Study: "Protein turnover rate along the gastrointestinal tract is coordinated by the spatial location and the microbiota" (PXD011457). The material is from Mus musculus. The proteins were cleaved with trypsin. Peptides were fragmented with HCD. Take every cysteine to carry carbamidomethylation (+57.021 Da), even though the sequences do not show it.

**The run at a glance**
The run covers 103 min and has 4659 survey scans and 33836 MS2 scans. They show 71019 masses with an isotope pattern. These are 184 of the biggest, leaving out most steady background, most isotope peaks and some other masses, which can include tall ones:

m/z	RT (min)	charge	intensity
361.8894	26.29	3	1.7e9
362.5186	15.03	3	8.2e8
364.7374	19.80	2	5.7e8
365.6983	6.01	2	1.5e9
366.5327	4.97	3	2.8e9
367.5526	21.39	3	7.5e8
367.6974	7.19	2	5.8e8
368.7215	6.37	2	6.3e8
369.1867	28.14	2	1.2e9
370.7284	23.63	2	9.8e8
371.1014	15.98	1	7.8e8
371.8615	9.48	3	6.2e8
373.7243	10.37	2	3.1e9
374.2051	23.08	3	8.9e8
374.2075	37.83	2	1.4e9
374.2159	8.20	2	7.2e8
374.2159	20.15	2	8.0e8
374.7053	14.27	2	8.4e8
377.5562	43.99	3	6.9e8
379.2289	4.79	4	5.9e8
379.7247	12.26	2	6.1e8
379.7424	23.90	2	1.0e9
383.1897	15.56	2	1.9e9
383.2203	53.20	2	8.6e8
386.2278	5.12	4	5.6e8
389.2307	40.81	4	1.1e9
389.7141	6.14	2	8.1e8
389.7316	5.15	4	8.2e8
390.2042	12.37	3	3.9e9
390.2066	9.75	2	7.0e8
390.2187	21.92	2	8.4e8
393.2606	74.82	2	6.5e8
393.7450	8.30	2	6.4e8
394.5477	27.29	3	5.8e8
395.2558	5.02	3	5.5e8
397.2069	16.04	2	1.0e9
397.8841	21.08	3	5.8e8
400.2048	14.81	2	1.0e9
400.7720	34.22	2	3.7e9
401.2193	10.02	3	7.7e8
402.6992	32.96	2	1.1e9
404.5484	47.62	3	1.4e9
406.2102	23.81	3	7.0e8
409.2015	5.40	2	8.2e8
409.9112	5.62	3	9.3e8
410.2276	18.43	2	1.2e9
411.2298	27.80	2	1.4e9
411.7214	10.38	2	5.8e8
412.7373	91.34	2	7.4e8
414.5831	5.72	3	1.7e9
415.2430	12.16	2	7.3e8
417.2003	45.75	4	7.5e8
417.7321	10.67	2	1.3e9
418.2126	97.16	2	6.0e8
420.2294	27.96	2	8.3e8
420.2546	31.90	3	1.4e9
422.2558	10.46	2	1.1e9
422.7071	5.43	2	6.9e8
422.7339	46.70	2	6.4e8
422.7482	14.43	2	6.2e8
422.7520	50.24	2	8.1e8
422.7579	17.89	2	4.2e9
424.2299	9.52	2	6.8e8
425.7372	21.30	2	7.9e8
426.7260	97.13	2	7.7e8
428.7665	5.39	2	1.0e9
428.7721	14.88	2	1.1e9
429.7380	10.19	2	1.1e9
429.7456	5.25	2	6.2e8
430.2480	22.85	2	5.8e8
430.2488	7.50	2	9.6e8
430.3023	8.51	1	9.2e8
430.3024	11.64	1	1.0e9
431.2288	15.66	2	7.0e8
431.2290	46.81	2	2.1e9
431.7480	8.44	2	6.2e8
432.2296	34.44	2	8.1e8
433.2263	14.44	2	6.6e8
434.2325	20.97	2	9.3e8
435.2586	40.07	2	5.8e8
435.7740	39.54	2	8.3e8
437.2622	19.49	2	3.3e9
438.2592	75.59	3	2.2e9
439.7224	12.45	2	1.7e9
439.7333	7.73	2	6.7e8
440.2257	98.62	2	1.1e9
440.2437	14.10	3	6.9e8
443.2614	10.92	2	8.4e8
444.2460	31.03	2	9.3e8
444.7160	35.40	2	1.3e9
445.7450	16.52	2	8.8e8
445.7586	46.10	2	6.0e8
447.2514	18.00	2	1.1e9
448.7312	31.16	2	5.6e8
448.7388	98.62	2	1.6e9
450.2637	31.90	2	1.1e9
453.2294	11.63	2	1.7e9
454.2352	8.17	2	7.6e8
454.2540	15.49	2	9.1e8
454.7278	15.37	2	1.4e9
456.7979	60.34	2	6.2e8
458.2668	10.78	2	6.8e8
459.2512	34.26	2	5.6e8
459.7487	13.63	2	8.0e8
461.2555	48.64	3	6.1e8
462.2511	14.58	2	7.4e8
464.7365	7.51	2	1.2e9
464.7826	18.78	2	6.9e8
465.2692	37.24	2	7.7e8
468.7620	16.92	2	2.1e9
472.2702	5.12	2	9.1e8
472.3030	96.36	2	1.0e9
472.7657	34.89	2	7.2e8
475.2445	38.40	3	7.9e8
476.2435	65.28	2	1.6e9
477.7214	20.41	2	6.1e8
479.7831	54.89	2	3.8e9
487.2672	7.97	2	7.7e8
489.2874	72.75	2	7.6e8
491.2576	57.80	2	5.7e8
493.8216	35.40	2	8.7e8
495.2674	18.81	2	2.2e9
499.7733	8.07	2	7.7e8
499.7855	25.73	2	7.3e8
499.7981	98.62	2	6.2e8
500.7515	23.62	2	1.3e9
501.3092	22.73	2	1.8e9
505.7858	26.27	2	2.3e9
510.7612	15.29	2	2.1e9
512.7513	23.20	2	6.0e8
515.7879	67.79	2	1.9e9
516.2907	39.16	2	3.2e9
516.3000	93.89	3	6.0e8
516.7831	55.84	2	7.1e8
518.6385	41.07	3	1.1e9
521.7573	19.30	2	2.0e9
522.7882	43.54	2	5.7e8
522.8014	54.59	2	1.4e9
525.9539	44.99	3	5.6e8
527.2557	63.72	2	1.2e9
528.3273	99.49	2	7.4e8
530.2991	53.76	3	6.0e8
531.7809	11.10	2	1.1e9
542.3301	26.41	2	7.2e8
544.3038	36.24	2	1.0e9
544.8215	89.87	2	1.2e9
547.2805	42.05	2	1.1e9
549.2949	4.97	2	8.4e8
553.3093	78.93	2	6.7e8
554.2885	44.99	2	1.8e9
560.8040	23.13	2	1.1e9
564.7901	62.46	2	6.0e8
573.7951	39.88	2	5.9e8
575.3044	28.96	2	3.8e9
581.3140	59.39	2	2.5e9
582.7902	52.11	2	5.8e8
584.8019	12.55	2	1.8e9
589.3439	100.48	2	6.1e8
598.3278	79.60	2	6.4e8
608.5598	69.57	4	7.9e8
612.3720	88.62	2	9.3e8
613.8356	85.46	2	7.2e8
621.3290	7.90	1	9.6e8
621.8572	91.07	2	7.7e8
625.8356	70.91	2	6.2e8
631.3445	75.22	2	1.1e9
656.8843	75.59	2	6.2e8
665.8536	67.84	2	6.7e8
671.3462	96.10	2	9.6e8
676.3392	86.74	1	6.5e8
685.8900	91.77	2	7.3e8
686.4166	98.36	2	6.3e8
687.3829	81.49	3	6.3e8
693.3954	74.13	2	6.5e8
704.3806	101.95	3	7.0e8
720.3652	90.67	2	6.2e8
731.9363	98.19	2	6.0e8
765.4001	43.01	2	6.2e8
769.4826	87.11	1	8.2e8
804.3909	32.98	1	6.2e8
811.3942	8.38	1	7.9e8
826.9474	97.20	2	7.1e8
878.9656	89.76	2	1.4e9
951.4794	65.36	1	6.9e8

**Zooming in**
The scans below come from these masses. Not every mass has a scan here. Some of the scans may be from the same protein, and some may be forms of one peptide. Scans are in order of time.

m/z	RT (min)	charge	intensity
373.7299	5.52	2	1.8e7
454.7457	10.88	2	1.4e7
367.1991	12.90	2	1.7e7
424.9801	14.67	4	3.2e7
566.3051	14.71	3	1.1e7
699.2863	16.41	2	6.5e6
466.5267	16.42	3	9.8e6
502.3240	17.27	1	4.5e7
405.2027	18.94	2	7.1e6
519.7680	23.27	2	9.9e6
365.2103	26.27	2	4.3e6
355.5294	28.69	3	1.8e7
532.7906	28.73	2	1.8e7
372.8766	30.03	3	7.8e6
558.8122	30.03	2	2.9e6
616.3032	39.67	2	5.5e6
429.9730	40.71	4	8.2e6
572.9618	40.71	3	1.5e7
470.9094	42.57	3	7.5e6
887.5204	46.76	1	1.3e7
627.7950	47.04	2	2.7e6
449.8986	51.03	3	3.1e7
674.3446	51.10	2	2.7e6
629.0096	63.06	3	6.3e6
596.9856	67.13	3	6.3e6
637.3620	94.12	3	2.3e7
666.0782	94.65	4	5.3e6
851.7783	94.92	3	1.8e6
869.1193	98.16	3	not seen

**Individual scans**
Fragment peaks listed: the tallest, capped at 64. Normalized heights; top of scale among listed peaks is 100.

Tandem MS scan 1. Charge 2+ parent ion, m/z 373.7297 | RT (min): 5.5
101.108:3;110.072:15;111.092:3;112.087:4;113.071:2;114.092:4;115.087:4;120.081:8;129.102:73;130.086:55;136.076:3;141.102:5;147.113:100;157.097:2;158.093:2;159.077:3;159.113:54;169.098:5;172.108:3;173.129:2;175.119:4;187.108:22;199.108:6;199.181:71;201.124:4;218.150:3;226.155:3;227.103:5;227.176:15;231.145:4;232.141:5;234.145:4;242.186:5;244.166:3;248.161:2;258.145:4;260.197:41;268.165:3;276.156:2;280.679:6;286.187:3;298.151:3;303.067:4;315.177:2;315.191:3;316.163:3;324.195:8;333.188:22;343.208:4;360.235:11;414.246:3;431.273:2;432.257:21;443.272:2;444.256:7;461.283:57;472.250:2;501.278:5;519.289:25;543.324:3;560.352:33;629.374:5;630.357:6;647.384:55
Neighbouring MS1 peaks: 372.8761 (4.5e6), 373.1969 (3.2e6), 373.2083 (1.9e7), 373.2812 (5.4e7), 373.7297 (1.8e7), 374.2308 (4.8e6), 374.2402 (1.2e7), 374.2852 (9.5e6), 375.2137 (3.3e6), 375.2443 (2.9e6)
Putative peptide: VSVTGRK - 0.99
Source protein: Triokinase/FMN cyclase (Tkfc, Q8VC30)
Fragment annotation: 101.108 is imm. K, 112.087 is imm. R-NH3, 129.102 is y1-H2O, 130.086 is y1-NH3, 147.113 is y1, 159.077 is TG internal, 159.113 is a2, 169.098 is b2-H2O, 173.129 is VT-CO internal, 187.108 is b2, 201.124 is VT internal, 231.145 is y4^2+, 258.145 is VTG internal, 268.165 is b3-H2O, 280.679 is y5^2+, 286.187 is y2-NH3, 315.177 is TGR internal, 315.191 is y6-H2O^2+, 324.195 is y6^2+, 343.208 is y3-NH3, 360.235 is y3, 414.246 is VTGR internal, 443.272 is y4-H2O, 444.256 is y4-NH3, 461.283 is y4, 543.324 is y5-NH3, 560.352 is y5, 629.374 is y6-H2O, 630.357 is y6-NH3, 647.384 is y6

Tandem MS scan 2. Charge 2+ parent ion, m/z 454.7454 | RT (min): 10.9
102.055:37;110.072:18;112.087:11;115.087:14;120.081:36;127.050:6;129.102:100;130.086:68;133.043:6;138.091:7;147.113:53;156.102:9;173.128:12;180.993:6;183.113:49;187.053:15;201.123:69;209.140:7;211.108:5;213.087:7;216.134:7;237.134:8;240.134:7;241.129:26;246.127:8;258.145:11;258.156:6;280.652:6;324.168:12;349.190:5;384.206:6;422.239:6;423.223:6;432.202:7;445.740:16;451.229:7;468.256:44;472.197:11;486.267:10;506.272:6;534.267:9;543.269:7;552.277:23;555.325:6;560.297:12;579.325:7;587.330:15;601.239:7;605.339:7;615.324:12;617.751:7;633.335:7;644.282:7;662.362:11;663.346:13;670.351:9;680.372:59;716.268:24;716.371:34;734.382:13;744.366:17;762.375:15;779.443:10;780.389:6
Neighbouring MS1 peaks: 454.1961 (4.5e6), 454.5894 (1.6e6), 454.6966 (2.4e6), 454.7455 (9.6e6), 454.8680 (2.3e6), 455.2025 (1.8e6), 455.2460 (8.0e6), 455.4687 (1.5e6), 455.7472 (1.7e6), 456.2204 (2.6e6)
Putative peptide: EVTRFEK - 0.99
Source protein: Sorting nexin-1 (Snx1, Q9WV80)
Fragment annotation: 102.055 is a1, 112.087 is imm. R-NH3, 120.081 is imm. F, 129.102 is y1-H2O, 130.086 is y1-NH3, 147.113 is y1, 201.123 is a2, 211.108 is b2-H2O, 258.145 is y2-H2O, 258.156 is TR internal, 423.223 is y3, 445.740 is prec-H2O^2+, 468.256 is b4-H2O, 486.267 is b4, 534.267 is TRFE internal, 579.325 is y4, 605.339 is a5, 615.324 is b5-H2O, 633.335 is b5, 662.362 is y5-H2O, 663.346 is y5-NH3, 680.372 is y5, 734.382 is a6, 744.366 is b6-H2O, 762.375 is b6, 779.443 is y6

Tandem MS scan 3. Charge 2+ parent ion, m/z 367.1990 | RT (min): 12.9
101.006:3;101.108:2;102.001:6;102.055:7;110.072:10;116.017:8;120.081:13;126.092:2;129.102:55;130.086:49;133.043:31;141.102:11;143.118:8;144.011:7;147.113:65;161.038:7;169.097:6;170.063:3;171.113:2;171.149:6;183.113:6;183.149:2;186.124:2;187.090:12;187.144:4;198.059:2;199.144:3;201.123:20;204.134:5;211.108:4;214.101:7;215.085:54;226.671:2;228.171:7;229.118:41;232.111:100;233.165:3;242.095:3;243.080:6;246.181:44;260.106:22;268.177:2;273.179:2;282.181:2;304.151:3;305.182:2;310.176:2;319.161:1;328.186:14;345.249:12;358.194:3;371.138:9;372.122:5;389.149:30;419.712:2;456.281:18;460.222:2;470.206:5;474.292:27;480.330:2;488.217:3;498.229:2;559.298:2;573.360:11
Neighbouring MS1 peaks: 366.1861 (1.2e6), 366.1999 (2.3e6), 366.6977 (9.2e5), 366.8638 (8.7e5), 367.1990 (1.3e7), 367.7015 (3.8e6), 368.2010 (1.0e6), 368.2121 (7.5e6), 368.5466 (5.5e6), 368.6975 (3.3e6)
Putative peptide: AGMEVVK - 0.90
Source protein: C-Maf-inducing protein (Cmip, Q9D486)
Fragment annotation: 101.108 is imm. K, 102.055 is imm. E, 129.102 is y1-H2O, 130.086 is y1-NH3, 147.113 is y1, 171.149 is VV-CO internal, 199.144 is VV internal, 201.123 is EV-CO internal, 211.108 is EV-H2O internal, 228.171 is y2-H2O, 229.118 is EV internal, 232.111 is a3, 242.095 is b3-H2O, 246.181 is y2, 260.106 is b3, 310.176 is EVV-H2O internal, 328.186 is EVV internal, 345.249 is y3, 358.194 is prec-H2O^2+, 371.138 is b4-H2O, 389.149 is b4, 456.281 is y4-H2O, 460.222 is a5, 470.206 is b5-H2O, 474.292 is y4, 488.217 is b5

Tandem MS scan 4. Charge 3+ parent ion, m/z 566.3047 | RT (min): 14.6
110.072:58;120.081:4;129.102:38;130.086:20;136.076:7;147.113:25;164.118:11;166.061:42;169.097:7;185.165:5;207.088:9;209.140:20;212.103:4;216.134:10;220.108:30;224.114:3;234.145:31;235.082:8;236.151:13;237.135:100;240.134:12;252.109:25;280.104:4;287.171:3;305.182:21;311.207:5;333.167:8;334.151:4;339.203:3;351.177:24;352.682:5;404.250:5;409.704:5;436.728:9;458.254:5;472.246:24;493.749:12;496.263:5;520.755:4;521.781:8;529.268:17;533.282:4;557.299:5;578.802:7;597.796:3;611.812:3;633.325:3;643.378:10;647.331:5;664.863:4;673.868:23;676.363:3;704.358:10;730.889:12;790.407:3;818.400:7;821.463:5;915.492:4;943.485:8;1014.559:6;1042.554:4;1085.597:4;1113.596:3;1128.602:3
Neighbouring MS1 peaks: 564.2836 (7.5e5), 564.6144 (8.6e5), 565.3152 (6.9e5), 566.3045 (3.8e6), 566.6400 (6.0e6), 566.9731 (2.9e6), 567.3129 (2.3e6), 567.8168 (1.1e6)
Putative peptide: VHNPAGNRHAPAAVASK - 0.99
Source protein: Testin (Tes, Q921W7)
Fragment annotation: 110.072 is imm. H, 129.102 is y1-H2O, 130.086 is y1-NH3, 147.113 is y1, 169.097 is PA internal, 209.140 is a2, 212.103 is NP internal, 216.134 is y2-H2O, 224.114 is HN-CO internal, 234.145 is y2, 237.135 is b2, 240.134 is APA internal, 252.109 is HN internal, 287.171 is y3-H2O, 305.182 is y3, 333.167 is b3-H2O, 334.151 is b3-NH3, 339.203 is PAAV internal, 351.177 is b3, 404.250 is y4, 496.263 is PAGNR internal, 533.282 is y16^3+, 611.812 is b12^2+, 633.325 is PAGNRH internal, 643.378 is y7, 647.331 is b13^2+, 664.863 is y14-H2O^2+, 673.868 is y14^2+, 730.889 is y15^2+, 790.407 is y16-H2O^2+

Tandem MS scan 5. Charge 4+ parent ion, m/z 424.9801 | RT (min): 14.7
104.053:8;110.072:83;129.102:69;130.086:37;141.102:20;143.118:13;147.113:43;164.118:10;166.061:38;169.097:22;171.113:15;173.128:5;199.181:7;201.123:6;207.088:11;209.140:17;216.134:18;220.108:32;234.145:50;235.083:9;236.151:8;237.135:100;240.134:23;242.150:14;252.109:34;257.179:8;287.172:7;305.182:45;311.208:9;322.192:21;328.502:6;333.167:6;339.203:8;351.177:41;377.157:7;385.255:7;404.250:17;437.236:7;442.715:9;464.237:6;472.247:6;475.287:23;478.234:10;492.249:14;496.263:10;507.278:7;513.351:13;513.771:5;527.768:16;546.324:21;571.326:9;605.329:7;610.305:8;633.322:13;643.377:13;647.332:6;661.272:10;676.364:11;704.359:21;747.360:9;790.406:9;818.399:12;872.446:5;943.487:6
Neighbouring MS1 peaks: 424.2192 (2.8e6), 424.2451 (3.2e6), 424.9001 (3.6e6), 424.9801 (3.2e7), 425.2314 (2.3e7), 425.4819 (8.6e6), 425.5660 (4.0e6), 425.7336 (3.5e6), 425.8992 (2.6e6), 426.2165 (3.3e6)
The same neutral mass as scan 4, in a different charge state and at about the same time. Shared peaks include that scan's b2, b3, b13^2+, y1, y2, y3, y4 and y7.
Putative peptide: VHNPAGNRHAPAAVASK - 0.99
Source protein: Testin (Tes, Q921W7)
Fragment annotation: 110.072 is imm. H, 129.102 is y1-H2O, 130.086 is y1-NH3, 141.102 is PA-CO internal, 143.118 is AV-CO internal, 147.113 is y1, 169.097 is PA internal, 171.113 is AV internal, 209.140 is a2, 216.134 is y2-H2O, 234.145 is y2, 237.135 is b2, 240.134 is APA internal, 242.150 is AAV internal, 252.109 is HN internal, 287.172 is y3-H2O, 305.182 is y3, 322.192 is y7^2+, 328.502 is b9^3+, 333.167 is b3-H2O, 339.203 is PAAV internal, 351.177 is b3, 404.250 is y4, 475.287 is y5, 492.249 is b9^2+, 496.263 is PAGNR internal, 527.768 is b10^2+, 546.324 is y6, 633.322 is PAGNRH internal, 643.377 is y7, 647.332 is b13^2+, 790.406 is y16-H2O^2+

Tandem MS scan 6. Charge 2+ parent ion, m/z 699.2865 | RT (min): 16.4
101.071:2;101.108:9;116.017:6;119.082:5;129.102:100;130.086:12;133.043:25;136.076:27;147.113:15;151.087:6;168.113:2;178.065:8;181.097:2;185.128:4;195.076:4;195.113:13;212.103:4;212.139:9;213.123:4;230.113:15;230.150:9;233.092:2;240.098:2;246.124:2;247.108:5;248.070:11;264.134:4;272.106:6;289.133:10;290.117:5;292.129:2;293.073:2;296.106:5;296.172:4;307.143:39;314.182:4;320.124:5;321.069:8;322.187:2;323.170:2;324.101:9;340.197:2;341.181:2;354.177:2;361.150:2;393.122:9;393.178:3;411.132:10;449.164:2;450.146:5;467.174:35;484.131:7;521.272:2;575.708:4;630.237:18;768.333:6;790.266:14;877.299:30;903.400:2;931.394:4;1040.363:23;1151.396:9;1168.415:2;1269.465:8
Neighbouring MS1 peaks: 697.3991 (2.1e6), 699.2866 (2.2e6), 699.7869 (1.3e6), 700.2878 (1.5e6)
Putative peptide: KTQYSCYCCK - 0.99
Source protein: Testin (Tes, Q921W7)
Fragment annotation: 101.071 is imm. Q, 101.108 is a1, 129.102 is y1-H2O, 130.086 is y1-NH3, 133.043 is imm. C(cam), 136.076 is imm. Y, 147.113 is y1, 212.103 is TQ-H2O internal, 212.139 is b2-H2O, 213.123 is b2-NH3, 230.113 is TQ internal, 230.150 is b2, 248.070 is SC internal, 264.134 is QY-CO internal, 289.133 is y2-H2O, 290.117 is y2-NH3, 292.129 is QY internal, 293.073 is CC-CO internal, 296.106 is CY-CO internal, 307.143 is y2, 321.069 is CC internal, 324.101 is CY internal, 340.197 is b3-H2O, 341.181 is b3-NH3, 393.122 is YSC-H2O internal, 393.178 is TQY internal, 411.132 is YSC internal, 449.164 is y3-H2O, 450.146 is y3-NH3, 467.174 is y3, 484.131 is CYC internal, 521.272 is b4, 575.708 is y8-H2O^2+, 630.237 is y4, 768.333 is b6, 790.266 is y5, 877.299 is y6, 903.400 is a7, 931.394 is b7, 1040.363 is y7, 1151.396 is y8-NH3, 1168.415 is y8, 1269.465 is y9

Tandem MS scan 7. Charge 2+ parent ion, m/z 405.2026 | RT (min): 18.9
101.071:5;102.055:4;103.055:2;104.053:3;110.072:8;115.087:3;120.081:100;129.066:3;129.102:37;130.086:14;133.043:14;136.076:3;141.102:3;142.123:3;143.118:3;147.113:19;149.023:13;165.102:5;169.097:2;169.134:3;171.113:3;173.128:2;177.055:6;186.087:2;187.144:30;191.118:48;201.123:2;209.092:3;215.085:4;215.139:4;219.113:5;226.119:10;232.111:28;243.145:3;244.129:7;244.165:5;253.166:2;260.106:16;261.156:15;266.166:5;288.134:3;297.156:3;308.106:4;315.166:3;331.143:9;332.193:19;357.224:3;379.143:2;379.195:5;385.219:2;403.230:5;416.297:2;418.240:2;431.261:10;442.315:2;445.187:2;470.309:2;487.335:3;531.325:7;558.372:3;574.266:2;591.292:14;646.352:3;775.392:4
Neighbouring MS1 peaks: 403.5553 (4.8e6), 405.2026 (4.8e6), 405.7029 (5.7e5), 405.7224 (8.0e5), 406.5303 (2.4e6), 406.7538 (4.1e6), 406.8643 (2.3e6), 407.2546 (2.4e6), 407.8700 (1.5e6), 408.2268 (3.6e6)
Putative peptide: AFCVANK - 0.99
Source protein: Arf-GAP with coiled-coil, ANK repeat and PH domain-containing protein 2 (Acap2, Q6ZQK5)
Fragment annotation: 120.081 is imm. F, 129.102 is y1-H2O, 130.086 is y1-NH3, 133.043 is imm. C(cam), 143.118 is VA-CO internal, 147.113 is y1, 171.113 is VA internal, 186.087 is AN internal, 191.118 is a2, 219.113 is b2, 232.111 is CV-CO internal, 243.145 is y2-H2O, 244.129 is y2-NH3, 260.106 is CV internal, 261.156 is y2, 308.106 is FC internal, 315.166 is y3-NH3, 331.143 is CVA internal, 332.193 is y3, 379.143 is b3, 431.261 is y4, 445.187 is CVAN internal, 574.266 is y5-NH3, 591.292 is y5

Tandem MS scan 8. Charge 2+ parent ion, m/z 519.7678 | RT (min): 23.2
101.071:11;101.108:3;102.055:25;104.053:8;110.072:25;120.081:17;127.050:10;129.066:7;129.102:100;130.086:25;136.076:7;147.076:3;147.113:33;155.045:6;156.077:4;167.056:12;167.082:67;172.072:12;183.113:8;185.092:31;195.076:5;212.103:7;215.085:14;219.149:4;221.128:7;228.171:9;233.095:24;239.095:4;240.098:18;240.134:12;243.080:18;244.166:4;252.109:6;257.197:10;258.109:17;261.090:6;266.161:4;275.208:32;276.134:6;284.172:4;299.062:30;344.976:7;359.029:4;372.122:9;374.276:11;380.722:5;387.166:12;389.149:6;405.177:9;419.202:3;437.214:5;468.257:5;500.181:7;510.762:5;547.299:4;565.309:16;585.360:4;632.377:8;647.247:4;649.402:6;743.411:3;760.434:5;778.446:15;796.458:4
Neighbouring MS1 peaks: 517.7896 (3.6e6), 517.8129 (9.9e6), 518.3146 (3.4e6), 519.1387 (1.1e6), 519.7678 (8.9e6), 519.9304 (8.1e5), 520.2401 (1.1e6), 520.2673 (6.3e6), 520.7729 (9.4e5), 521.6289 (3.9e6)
Putative peptide: EMEQFVKK - 0.99
Source protein: Testin (Tes, Q921W7)
Fragment annotation: 101.071 is imm. Q, 101.108 is imm. K, 102.055 is a1, 104.053 is imm. M, 120.081 is imm. F, 129.102 is y1-H2O, 130.086 is y1-NH3, 147.113 is y1, 233.095 is a2, 243.080 is b2-H2O, 257.197 is y2-H2O, 261.090 is b2, 275.208 is y2, 372.122 is b3-H2O, 374.276 is y3, 380.722 is y6-H2O^2+, 387.166 is EQF-H2O internal, 389.149 is MEQ internal, 405.177 is EQF internal, 500.181 is b4-H2O, 510.762 is prec-H2O^2+, 632.377 is y5-NH3, 647.247 is b5-H2O, 649.402 is y5, 760.434 is y6-H2O, 778.446 is y6

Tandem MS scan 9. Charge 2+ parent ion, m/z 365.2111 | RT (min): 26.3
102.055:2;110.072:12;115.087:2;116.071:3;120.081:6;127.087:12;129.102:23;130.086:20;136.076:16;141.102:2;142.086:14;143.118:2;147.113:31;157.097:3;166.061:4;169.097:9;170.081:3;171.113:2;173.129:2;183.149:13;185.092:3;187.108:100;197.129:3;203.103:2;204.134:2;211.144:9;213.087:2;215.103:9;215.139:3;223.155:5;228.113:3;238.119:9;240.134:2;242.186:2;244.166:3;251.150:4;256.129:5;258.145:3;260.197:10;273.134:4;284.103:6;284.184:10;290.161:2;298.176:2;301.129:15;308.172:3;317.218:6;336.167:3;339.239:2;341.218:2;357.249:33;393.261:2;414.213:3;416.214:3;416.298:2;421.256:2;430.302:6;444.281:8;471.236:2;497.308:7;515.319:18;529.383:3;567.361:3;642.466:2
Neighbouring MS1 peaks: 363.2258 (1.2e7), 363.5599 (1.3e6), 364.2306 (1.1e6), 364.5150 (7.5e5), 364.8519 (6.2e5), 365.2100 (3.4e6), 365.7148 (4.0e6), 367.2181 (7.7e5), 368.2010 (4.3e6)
Putative peptide: DVASPLK - 0.85
Source protein: Nucleoporin NUP188 (Nup188, Q6ZQH8)
Fragment annotation: 129.102 is y1-H2O, 130.086 is y1-NH3, 143.118 is VA-CO internal, 147.113 is y1, 157.097 is SP-CO internal, 171.113 is VA internal, 183.149 is PL-CO internal, 185.092 is SP internal, 187.108 is a2, 211.144 is PL internal, 215.103 is b2, 238.119 is ASP-H2O internal, 242.186 is y2-H2O, 256.129 is ASP internal, 258.145 is a3, 260.197 is y2, 298.176 is SPL internal, 339.239 is y3-H2O, 357.249 is y3, 444.281 is y4, 497.308 is y5-H2O, 515.319 is y5

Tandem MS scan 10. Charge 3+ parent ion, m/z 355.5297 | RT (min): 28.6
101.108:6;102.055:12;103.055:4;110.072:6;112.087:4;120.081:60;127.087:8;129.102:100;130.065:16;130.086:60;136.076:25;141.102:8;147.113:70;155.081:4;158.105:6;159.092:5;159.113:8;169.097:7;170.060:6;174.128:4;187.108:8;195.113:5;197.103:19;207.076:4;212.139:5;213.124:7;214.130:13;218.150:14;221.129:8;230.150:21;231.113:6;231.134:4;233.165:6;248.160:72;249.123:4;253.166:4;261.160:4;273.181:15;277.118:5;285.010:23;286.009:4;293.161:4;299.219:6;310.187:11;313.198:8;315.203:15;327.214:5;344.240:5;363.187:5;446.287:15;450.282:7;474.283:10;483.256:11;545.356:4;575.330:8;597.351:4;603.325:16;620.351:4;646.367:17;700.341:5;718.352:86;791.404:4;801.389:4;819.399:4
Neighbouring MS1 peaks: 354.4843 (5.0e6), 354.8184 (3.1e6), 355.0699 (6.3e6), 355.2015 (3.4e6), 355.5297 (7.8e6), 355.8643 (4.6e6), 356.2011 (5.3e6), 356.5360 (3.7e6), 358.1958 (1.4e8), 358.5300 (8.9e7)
Putative peptide: VGRLFEDTK - 0.99
Source protein: Testin (Tes, Q921W7)
Fragment annotation: 101.108 is imm. K, 102.055 is imm. E, 112.087 is imm. R-NH3, 120.081 is imm. F, 129.102 is a2, 130.086 is y1-NH3, 147.113 is y1, 214.130 is GR internal, 230.150 is y2-H2O, 231.134 is y2-NH3, 233.165 is LF-CO internal, 248.160 is y2, 249.123 is FE-CO internal, 261.160 is LF internal, 277.118 is FE internal, 313.198 is b3, 327.214 is GRL internal, 363.187 is y3, 474.283 is GRLF internal, 483.256 is y8^2+

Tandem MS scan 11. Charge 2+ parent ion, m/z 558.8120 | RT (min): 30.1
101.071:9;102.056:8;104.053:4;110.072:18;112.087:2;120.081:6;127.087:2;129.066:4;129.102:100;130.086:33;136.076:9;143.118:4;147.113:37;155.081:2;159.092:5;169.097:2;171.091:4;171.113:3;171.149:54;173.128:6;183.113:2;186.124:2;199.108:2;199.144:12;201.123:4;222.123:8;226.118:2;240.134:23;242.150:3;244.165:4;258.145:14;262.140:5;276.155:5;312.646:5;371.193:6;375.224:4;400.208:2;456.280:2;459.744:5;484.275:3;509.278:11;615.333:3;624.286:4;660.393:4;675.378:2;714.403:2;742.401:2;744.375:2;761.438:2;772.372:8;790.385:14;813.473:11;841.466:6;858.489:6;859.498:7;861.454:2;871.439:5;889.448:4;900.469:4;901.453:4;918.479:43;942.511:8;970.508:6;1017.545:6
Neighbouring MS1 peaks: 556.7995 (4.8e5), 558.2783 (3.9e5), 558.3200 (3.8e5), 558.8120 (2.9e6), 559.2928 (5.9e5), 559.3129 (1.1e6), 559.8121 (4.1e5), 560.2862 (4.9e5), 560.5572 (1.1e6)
Putative peptide: VVGWRSGVEK - 0.99
Source protein: Ribosome maturation protein SBDS (Sbds, P70122)
Fragment annotation: 102.056 is imm. E, 112.087 is imm. R-NH3, 129.102 is y1-H2O, 130.086 is y1-NH3, 147.113 is y1, 159.092 is imm. W, 171.149 is a2, 199.144 is b2, 258.145 is y2-H2O, 276.155 is y2, 375.224 is y3, 400.208 is GWR internal, 459.744 is y8^2+, 509.278 is y9^2+, 675.378 is y6, 714.403 is a7, 742.401 is b7, 813.473 is a8, 841.466 is b8, 861.454 is y7, 900.469 is y8-H2O, 901.453 is y8-NH3, 918.479 is y8, 942.511 is a9, 970.508 is b9, 1017.545 is y9

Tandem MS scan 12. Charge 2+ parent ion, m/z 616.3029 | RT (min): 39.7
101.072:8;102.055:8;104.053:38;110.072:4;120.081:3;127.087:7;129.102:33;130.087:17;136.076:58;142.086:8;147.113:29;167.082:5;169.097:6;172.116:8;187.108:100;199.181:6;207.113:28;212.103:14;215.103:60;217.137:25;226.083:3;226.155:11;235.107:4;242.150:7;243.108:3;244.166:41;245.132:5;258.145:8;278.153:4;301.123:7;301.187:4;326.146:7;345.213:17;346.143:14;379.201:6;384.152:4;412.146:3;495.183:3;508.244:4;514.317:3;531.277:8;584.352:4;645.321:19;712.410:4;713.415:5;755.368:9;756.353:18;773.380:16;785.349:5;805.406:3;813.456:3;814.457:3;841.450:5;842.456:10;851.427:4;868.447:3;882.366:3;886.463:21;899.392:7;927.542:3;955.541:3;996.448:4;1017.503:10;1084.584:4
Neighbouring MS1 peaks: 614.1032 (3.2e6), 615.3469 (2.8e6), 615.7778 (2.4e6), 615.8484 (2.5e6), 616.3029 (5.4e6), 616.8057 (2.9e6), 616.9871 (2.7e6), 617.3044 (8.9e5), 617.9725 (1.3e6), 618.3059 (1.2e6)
Putative peptide: DVMLQNGETPK - 0.99
Source protein: Chromodomain-helicase-DNA-binding protein 4 (Chd4, Q6PDQ2)
Fragment annotation: 101.072 is imm. Q, 102.055 is imm. E, 104.053 is imm. M, 129.102 is y1-H2O, 130.087 is y1-NH3, 147.113 is y1, 187.108 is a2, 215.103 is b2, 217.137 is ML-CO internal, 226.155 is y2-H2O, 242.150 is LQ internal, 243.108 is QN internal, 244.166 is y2, 245.132 is ML internal, 345.213 is y3, 346.143 is b3, 531.277 is y5, 645.321 is y6, 755.368 is y7-H2O, 756.353 is y7-NH3, 773.380 is y7, 868.447 is y8-H2O, 886.463 is y8, 1017.503 is y9

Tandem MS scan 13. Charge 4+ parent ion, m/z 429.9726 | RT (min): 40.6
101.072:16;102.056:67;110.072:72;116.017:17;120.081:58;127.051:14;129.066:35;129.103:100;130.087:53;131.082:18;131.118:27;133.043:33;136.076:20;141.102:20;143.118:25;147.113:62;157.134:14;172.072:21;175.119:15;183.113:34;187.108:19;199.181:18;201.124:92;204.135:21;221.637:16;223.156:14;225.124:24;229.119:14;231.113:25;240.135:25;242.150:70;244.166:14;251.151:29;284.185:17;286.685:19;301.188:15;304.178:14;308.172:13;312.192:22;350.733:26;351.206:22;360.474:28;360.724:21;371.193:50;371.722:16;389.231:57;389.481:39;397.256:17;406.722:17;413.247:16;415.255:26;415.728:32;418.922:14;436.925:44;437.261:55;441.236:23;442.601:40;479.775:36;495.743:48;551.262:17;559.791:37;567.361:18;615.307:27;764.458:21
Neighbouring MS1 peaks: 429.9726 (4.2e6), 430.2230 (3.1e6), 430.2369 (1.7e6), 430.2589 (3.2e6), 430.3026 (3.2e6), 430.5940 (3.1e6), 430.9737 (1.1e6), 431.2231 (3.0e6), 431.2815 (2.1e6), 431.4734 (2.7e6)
Putative peptide: LQEVECEEQRLRK - 0.99
Source protein: Sorting nexin-1 (Snx1, Q9WV80)
Fragment annotation: 101.072 is imm. Q, 102.056 is imm. E, 129.103 is y1-H2O, 130.087 is y1-NH3, 133.043 is imm. C(cam), 147.113 is y1, 225.124 is b2-NH3, 242.150 is b2, 350.733 is y5^2+, 371.193 is b3, 415.255 is y6^2+, 479.775 is y7^2+, 559.791 is y8^2+, 615.307 is y9-H2O^2+

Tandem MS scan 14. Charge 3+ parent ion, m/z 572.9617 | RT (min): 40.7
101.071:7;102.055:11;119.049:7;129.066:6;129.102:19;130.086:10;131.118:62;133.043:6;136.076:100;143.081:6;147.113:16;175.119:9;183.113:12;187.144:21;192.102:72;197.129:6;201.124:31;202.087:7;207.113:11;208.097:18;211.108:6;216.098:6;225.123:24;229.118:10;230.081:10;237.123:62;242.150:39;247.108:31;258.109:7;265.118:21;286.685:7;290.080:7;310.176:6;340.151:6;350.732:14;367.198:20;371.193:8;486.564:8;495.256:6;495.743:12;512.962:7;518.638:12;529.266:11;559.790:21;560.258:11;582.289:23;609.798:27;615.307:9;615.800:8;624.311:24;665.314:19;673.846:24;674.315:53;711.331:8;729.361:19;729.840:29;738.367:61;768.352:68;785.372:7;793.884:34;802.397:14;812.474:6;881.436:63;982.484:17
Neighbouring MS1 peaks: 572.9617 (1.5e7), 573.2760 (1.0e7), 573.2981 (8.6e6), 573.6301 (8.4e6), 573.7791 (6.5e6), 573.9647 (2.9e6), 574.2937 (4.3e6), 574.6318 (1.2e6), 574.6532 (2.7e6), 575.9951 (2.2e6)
The same neutral mass as scan 13, at another charge and at about the same time. Recurring here: scan 13's b2, b3, y1, y5^2+ and y8^2+.
Putative peptide: LQEVECEEQRLRK - 0.99
Source protein: Sorting nexin-1 (Snx1, Q9WV80)
Fragment annotation: 101.071 is imm. Q, 102.055 is imm. E, 129.102 is y1-H2O, 130.086 is y1-NH3, 133.043 is imm. C(cam), 147.113 is y1, 225.123 is b2-NH3, 242.150 is b2, 350.732 is y5^2+, 371.193 is b3, 559.790 is y8^2+, 615.307 is y9-H2O^2+, 615.800 is y9-NH3^2+, 624.311 is y9^2+, 673.846 is y10^2+, 729.361 is y11-H2O^2+, 738.367 is y11^2+, 793.884 is y12-NH3^2+, 802.397 is y12^2+, 812.474 is y6-NH3
Probably mixed in: YTLGESQGYK [z=2] - 265.118 is b2, 310.176 is y2, 367.198 is y3, 495.256 is y4, 582.289 is y5, 711.331 is y6, 768.352 is y7, 881.436 is y8, 982.484 is y9

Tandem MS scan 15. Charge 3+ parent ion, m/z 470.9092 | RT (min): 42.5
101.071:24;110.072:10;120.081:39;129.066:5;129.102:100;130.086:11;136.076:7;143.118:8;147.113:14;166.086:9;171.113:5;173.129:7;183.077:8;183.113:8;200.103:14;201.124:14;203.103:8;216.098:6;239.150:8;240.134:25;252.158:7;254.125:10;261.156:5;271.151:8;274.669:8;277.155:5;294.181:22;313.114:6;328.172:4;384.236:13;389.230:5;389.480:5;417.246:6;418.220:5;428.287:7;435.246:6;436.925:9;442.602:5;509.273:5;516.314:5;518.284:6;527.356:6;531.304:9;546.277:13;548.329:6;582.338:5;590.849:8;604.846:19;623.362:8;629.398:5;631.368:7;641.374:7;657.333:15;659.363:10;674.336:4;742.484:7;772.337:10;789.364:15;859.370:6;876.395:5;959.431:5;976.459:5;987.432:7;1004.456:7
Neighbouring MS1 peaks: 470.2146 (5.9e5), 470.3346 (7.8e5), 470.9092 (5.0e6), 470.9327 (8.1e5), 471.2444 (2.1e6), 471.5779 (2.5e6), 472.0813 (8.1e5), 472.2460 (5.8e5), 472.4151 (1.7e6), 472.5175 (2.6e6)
Putative peptide: LNRFQQDSQKF - 0.99
Source protein: Arf-GAP with coiled-coil, ANK repeat and PH domain-containing protein 2 (Acap2, Q6ZQK5)
Fragment annotation: 101.071 is imm. Q, 120.081 is imm. F, 166.086 is y1, 277.155 is y2-NH3, 294.181 is y2, 384.236 is b3, 509.273 is y4, 531.304 is b4, 631.368 is a5, 659.363 is b5

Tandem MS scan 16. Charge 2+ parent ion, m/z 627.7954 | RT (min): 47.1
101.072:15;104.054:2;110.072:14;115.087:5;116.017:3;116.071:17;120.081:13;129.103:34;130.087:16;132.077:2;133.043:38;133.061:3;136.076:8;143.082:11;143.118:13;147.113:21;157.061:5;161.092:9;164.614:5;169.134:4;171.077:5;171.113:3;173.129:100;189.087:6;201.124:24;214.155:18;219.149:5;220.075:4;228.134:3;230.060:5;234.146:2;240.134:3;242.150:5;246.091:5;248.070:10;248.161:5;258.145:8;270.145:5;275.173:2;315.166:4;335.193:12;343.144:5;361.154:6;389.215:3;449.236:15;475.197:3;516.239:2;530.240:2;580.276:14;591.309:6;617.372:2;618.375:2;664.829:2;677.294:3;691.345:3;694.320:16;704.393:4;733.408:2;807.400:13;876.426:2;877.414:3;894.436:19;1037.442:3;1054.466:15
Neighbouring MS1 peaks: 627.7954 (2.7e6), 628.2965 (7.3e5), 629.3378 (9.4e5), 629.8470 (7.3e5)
Putative peptide: SLCSLNMNSTK - 0.99
Source protein: C-Maf-inducing protein (Cmip, Q9D486)
Fragment annotation: 104.054 is imm. M, 129.103 is y1-H2O, 130.087 is y1-NH3, 133.043 is imm. C(cam), 147.113 is y1, 161.092 is ST-CO internal, 171.077 is ST-H2O internal, 173.129 is a2, 189.087 is ST internal, 201.124 is b2, 220.075 is CS-CO internal, 228.134 is LN internal, 230.060 is CS-H2O internal, 246.091 is NM internal, 248.070 is CS internal, 248.161 is y2, 315.166 is SLN internal, 335.193 is y3, 343.144 is b3-H2O, 361.154 is b3, 449.236 is y4, 475.197 is CSLN internal, 580.276 is y5, 677.294 is y6-NH3, 694.320 is y6, 807.400 is y7, 876.426 is y8-H2O, 877.414 is y8-NH3, 894.436 is y8, 1037.442 is y9-NH3, 1054.466 is y9

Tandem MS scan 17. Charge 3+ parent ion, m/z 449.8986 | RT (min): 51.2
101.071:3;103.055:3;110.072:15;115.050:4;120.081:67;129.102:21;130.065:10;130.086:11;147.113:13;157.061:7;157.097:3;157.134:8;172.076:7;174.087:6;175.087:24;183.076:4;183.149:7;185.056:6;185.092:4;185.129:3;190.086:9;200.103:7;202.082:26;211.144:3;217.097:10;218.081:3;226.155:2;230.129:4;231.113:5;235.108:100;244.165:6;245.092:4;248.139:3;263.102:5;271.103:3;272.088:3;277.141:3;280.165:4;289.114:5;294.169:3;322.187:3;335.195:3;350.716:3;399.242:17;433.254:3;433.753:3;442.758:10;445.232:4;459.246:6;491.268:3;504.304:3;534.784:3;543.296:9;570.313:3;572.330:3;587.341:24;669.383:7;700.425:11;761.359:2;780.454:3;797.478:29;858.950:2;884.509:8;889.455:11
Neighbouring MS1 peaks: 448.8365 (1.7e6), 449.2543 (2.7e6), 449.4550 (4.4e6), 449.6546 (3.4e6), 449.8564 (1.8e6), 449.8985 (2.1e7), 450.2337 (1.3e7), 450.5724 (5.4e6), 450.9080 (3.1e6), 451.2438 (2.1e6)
Putative peptide: DFSNSPLHRFK - 0.99
Source protein: Polypyrimidine tract-binding protein 3 (Ptbp3, Q8BHD7)
Fragment annotation: 110.072 is imm. H, 120.081 is imm. F, 129.102 is y1-H2O, 130.086 is y1-NH3, 147.113 is y1, 157.097 is SP-CO internal, 174.087 is SN-CO internal, 183.149 is PL-CO internal, 185.092 is SP internal, 202.082 is SN internal, 211.144 is PL internal, 235.108 is a2, 245.092 is b2-H2O, 263.102 is b2, 271.103 is SNS-H2O internal, 289.114 is SNS internal, 294.169 is HR internal, 350.716 is y5^2+, 399.242 is y6^2+, 433.254 is y3-NH3, 433.753 is y7-H2O^2+, 442.758 is y7^2+, 491.268 is y8-NH3^2+, 504.304 is PLHR internal, 534.784 is y9-NH3^2+, 543.296 is y9^2+, 570.313 is y4-NH3, 587.341 is y4, 700.425 is y5, 780.454 is y6-NH3, 797.478 is y6, 884.509 is y7

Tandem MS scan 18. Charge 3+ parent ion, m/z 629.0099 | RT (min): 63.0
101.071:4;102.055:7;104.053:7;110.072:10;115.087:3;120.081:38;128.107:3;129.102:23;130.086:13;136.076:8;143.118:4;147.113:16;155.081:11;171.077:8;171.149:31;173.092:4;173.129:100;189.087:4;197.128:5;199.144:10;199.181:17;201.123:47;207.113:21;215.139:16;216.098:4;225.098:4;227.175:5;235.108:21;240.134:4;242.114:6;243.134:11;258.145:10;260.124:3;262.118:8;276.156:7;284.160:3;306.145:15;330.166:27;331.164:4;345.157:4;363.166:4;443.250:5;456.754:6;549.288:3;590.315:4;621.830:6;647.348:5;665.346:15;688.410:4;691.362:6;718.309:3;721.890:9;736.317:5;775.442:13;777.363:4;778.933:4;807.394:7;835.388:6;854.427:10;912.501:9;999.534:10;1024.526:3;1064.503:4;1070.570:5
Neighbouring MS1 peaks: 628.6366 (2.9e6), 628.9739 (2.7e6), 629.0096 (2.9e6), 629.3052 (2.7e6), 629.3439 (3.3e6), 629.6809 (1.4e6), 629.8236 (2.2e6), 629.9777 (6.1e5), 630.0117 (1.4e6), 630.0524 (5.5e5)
Putative peptide: SLEIISTAASHSNSAIRK - 0.99
Source protein: FYVE, RhoGEF and PH domain-containing protein 4 (Fgd4, Q91ZT5)
Fragment annotation: 102.055 is imm. E, 110.072 is imm. H, 129.102 is y1-H2O, 130.086 is y1-NH3, 147.113 is y1, 155.081 is TA-H2O internal, 171.077 is ST-H2O internal, 173.092 is TA internal, 173.129 is a2, 189.087 is ST internal, 199.181 is II-CO internal, 201.123 is b2, 215.139 is LE-CO internal, 225.098 is SH internal, 227.175 is II internal, 242.114 is STA-H2O internal, 243.134 is LE internal, 260.124 is STA internal, 330.166 is b3, 331.164 is STAA internal, 443.250 is b4, 456.754 is y8^2+, 621.830 is y12^2+, 665.346 is y13^2+, 688.410 is y6, 721.890 is y14^2+, 775.442 is y7, 912.501 is y8, 999.534 is y9, 1070.570 is y10

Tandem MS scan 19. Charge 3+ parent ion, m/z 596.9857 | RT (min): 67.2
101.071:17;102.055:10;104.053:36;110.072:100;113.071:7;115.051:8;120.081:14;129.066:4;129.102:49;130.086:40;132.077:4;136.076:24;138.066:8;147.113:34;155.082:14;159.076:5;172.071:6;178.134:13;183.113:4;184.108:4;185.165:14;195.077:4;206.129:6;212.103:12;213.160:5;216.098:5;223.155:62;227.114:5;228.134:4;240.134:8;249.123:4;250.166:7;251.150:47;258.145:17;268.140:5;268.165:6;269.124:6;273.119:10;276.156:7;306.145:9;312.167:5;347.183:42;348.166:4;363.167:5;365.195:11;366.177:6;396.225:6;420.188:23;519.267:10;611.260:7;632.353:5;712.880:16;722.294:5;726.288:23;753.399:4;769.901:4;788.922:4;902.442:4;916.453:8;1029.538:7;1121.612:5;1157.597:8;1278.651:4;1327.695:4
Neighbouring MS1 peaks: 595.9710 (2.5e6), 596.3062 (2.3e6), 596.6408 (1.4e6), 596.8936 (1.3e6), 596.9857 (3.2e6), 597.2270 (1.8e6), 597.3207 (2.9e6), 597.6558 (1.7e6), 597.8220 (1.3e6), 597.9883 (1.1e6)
Putative peptide: HLNPGLQLYRASYEK - 0.99
Source protein: Arf-GAP with coiled-coil, ANK repeat and PH domain-containing protein 2 (Acap2, Q6ZQK5)
Fragment annotation: 101.071 is imm. Q, 102.055 is imm. E, 110.072 is imm. H, 129.102 is y1-H2O, 130.086 is y1-NH3, 136.076 is imm. Y, 147.113 is y1, 155.082 is PG internal, 159.076 is AS internal, 184.108 is NP-CO internal, 212.103 is NP internal, 223.155 is a2, 228.134 is LN internal, 251.150 is b2, 258.145 is y2-H2O, 268.165 is PGL internal, 269.124 is NPG internal, 276.156 is y2, 347.183 is b3-H2O, 348.166 is b3-NH3, 365.195 is b3, 396.225 is PGLQ internal, 519.267 is b5, 632.353 is b6, 712.880 is y12^2+, 769.901 is y13^2+, 916.453 is y7, 1029.538 is y8, 1157.597 is y9, 1327.695 is y11

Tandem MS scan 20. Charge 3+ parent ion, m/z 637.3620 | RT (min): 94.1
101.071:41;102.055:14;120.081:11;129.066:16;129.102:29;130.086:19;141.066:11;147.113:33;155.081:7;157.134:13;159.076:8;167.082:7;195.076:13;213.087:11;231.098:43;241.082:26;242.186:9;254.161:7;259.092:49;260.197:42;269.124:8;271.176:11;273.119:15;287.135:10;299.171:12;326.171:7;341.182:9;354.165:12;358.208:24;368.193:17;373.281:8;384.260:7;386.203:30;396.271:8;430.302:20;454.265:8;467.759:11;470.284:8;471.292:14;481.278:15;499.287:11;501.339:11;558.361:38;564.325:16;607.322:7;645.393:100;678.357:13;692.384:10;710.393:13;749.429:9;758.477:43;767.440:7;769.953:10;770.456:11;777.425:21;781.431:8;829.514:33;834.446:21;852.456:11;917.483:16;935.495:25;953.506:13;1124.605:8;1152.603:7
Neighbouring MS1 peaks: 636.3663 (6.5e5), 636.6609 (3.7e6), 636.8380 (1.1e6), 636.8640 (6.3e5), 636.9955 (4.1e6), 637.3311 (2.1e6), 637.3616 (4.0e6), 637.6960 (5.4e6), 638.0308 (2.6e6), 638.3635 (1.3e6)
Putative peptide: EELPRAVGTQALSGAGLLK - 0.99
Source protein: Sorting nexin-1 (Snx1, Q9WV80)
Fragment annotation: 101.071 is imm. Q, 102.055 is a1, 129.066 is GA internal, 129.102 is y1-H2O, 130.086 is y1-NH3, 141.066 is GT-H2O internal, 147.113 is y1, 159.076 is GT internal, 231.098 is a2, 241.082 is b2-H2O, 242.186 is y2-H2O, 254.161 is PR internal, 259.092 is b2, 260.197 is y2, 269.124 is GTQ-H2O internal, 273.119 is SGAG internal, 287.135 is GTQ internal, 299.171 is GAGL internal, 354.165 is b3-H2O, 373.281 is y3, 386.203 is VGTQ internal, 430.302 is y4, 470.284 is y10-H2O^2+, 501.339 is y5, 558.361 is y6, 607.322 is b5-H2O, 645.393 is y7, 678.357 is b6-H2O, 758.477 is y8, 769.953 is y16^2+, 770.456 is y16^2+ isotope, 777.425 is b7-H2O, 829.514 is y9, 834.446 is b8-H2O, 852.456 is b8, 935.495 is b9-H2O, 953.506 is b9, 1124.605 is a11, 1152.603 is b11

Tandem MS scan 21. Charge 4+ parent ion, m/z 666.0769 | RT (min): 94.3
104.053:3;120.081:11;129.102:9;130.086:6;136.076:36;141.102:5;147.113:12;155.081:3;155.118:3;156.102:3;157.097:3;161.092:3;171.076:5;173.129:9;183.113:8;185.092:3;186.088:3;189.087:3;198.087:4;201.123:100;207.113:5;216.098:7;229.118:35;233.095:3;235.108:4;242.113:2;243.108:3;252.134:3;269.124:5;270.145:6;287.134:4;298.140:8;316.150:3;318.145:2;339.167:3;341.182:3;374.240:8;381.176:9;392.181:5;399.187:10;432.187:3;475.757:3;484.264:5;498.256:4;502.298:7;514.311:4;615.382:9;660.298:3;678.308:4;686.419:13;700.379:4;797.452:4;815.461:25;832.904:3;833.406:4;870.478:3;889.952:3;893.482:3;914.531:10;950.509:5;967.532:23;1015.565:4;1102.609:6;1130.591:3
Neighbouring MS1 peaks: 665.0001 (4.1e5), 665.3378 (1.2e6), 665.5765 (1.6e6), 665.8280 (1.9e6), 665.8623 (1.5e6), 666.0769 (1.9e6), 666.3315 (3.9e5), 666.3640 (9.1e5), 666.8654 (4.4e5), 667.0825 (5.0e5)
Putative peptide: not identified

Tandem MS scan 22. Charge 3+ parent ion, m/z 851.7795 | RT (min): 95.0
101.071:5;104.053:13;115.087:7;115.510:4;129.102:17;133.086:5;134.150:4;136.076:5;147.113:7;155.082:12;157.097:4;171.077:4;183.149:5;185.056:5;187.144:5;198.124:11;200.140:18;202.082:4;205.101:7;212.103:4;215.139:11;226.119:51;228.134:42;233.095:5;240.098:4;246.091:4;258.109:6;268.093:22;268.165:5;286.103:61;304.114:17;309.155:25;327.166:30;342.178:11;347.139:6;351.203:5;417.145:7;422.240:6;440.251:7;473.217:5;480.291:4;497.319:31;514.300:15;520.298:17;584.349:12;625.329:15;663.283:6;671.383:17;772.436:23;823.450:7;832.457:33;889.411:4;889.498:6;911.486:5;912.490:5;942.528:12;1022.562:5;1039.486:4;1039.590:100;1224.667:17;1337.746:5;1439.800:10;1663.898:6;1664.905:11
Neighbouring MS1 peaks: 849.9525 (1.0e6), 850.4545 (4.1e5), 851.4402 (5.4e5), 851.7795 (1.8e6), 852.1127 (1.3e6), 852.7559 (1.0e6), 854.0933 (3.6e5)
Putative peptide: DSTMNLNIPQTLGQPGLTSSPPRK at M+1 - 0.90
Source protein: FYVE, RhoGEF and PH domain-containing protein 4 (Fgd4, Q91ZT5)
Fragment annotation: 101.071 is imm. Q, 104.053 is imm. M, 129.102 is y1-H2O, 147.113 is y1, 155.082 is PG internal, 185.056 is b2-H2O, 187.144 is TL-CO internal, 198.124 is PQ-CO internal, 200.140 is NL-CO internal, 205.101 is TM-CO internal, 215.139 is TL internal, 226.119 is PQ internal, 228.134 is NL internal, 233.095 is TM internal, 246.091 is MN internal, 268.165 is PGL internal, 286.103 is b3-H2O, 304.114 is b3, 309.155 is PQT-H2O internal, 327.166 is PQT internal, 342.178 is NLN internal, 347.139 is TMN internal, 417.145 is b4-H2O, 440.251 is IPQT internal, 473.217 is MNLN internal, 480.291 is y4-NH3, 497.319 is y4, 520.298 is y10^2+, 584.349 is y5, 625.329 is PQTLGQ internal, 671.383 is y6, 772.436 is y7, 823.450 is y16-H2O^2+, 832.457 is y16^2+, 889.411 is b8, 942.528 is y9, 1022.562 is y10-NH3, 1039.590 is y10, 1224.667 is y12, 1337.746 is y13, 1663.898 is y16, 1664.905 is y16 isotope

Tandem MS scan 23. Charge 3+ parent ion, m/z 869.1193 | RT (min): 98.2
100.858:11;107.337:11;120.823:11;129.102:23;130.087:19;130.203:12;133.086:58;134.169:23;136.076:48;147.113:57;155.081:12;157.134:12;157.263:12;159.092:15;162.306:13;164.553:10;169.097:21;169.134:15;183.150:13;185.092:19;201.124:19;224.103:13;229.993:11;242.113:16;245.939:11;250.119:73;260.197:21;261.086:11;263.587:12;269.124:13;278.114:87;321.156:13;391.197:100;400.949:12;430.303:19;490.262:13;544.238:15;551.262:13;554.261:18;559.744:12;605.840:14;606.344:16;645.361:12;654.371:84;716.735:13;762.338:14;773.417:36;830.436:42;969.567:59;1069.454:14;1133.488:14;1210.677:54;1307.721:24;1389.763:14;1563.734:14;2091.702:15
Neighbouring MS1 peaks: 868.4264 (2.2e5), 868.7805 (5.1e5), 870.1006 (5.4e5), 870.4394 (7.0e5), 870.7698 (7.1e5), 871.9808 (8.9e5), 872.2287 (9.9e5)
Putative peptide: NYLYLSPSGNTSPPGSPTQNVGLLK at M+1 - 0.90
Source protein: Tumor protein D52 (Tpd52, Q62393)
Fragment annotation: 129.102 is y1-H2O, 130.087 is y1-NH3, 136.076 is imm. Y, 147.113 is y1, 155.081 is PG internal, 185.092 is SP internal, 201.124 is LS internal, 224.103 is PSG-H2O internal, 242.113 is PSG internal, 250.119 is a2, 260.197 is y2, 261.086 is b2-NH3, 278.114 is b2, 391.197 is b3, 430.303 is y4, 544.238 is PSGNTS internal, 554.261 is b4, 605.840 is y12^2+, 606.344 is y12^2+ isotope, 645.361 is y13-H2O^2+, 654.371 is y13^2+, 969.567 is y9, 1210.677 is y12, 1307.721 is y13

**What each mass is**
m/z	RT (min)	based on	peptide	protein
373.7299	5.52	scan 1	VSVTGRK	Tkfc
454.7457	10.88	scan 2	EVTRFEK	Snx1
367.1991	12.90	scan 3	AGMEVVK	Cmip
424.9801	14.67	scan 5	VHNPAGNRHAPAAVASK	Tes
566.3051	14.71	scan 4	VHNPAGNRHAPAAVASK	Tes
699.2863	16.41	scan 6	KTQYSCYCCK	Tes
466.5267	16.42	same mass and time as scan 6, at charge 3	KTQYSCYCCK	Tes
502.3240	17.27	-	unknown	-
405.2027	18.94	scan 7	AFCVANK	Acap2
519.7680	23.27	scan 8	EMEQFVKK	Tes
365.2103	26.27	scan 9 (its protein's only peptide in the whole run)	DVASPLK	Nup188 (rests on one peptide)
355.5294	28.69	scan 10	VGRLFEDTK	Tes
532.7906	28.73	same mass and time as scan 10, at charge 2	VGRLFEDTK	Tes
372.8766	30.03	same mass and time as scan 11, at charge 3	VVGWRSGVEK	Sbds
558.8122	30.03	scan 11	VVGWRSGVEK	Sbds
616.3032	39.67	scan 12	DVMLQNGETPK	Chd4
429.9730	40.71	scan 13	LQEVECEEQRLRK	Snx1
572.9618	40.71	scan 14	LQEVECEEQRLRK	Snx1
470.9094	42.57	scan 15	LNRFQQDSQKF	Acap2
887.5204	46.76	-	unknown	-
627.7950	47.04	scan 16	SLCSLNMNSTK	Cmip
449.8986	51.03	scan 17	DFSNSPLHRFK	Ptbp3
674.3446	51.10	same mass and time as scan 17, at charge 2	DFSNSPLHRFK	Ptbp3
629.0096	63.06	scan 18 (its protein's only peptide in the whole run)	SLEIISTAASHSNSAIRK	Fgd4 (rests on one peptide)
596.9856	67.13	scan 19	HLNPGLQLYRASYEK	Acap2
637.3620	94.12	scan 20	EELPRAVGTQALSGAGLLK	Snx1
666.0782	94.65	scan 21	unknown	-
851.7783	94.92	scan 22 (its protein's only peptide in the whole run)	DSTMNLNIPQTLGQPGLTSSPPRK at M+1	Fgd4 (rests on one peptide)
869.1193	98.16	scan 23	NYLYLSPSGNTSPPGSPTQNVGLLK at M+1	Tpd52

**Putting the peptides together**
- Scans 2, 13, 14 and 20: 3 peptides of Sorting nexin-1 (Snx1, Q9WV80). These scans cover residues 268-286, 313-325 and 477-483 of its 522 residues.
- Scans 3 and 16: 2 peptides of C-Maf-inducing protein (Cmip, Q9D486). These scans cover residues 299-305 and 736-746 of its 773 residues.
- Scans 4, 5, 6, 8 and 10: 4 peptides of Testin (Tes, Q921W7). These scans cover residues 63-71, 174-181, 205-221 and 229-238 of its 419 residues.
- Scans 7, 15 and 19: 3 peptides of Arf-GAP with coiled-coil, ANK repeat and PH domain-containing protein 2 (Acap2, Q6ZQK5). These scans cover residues 51-57, 595-609 and 760-770 of its 770 residues.
- Scans 18 and 22: 2 peptides of FYVE, RhoGEF and PH domain-containing protein 4 (Fgd4, Q91ZT5). These scans cover residues 42-65 and 379-396 of its 766 residues.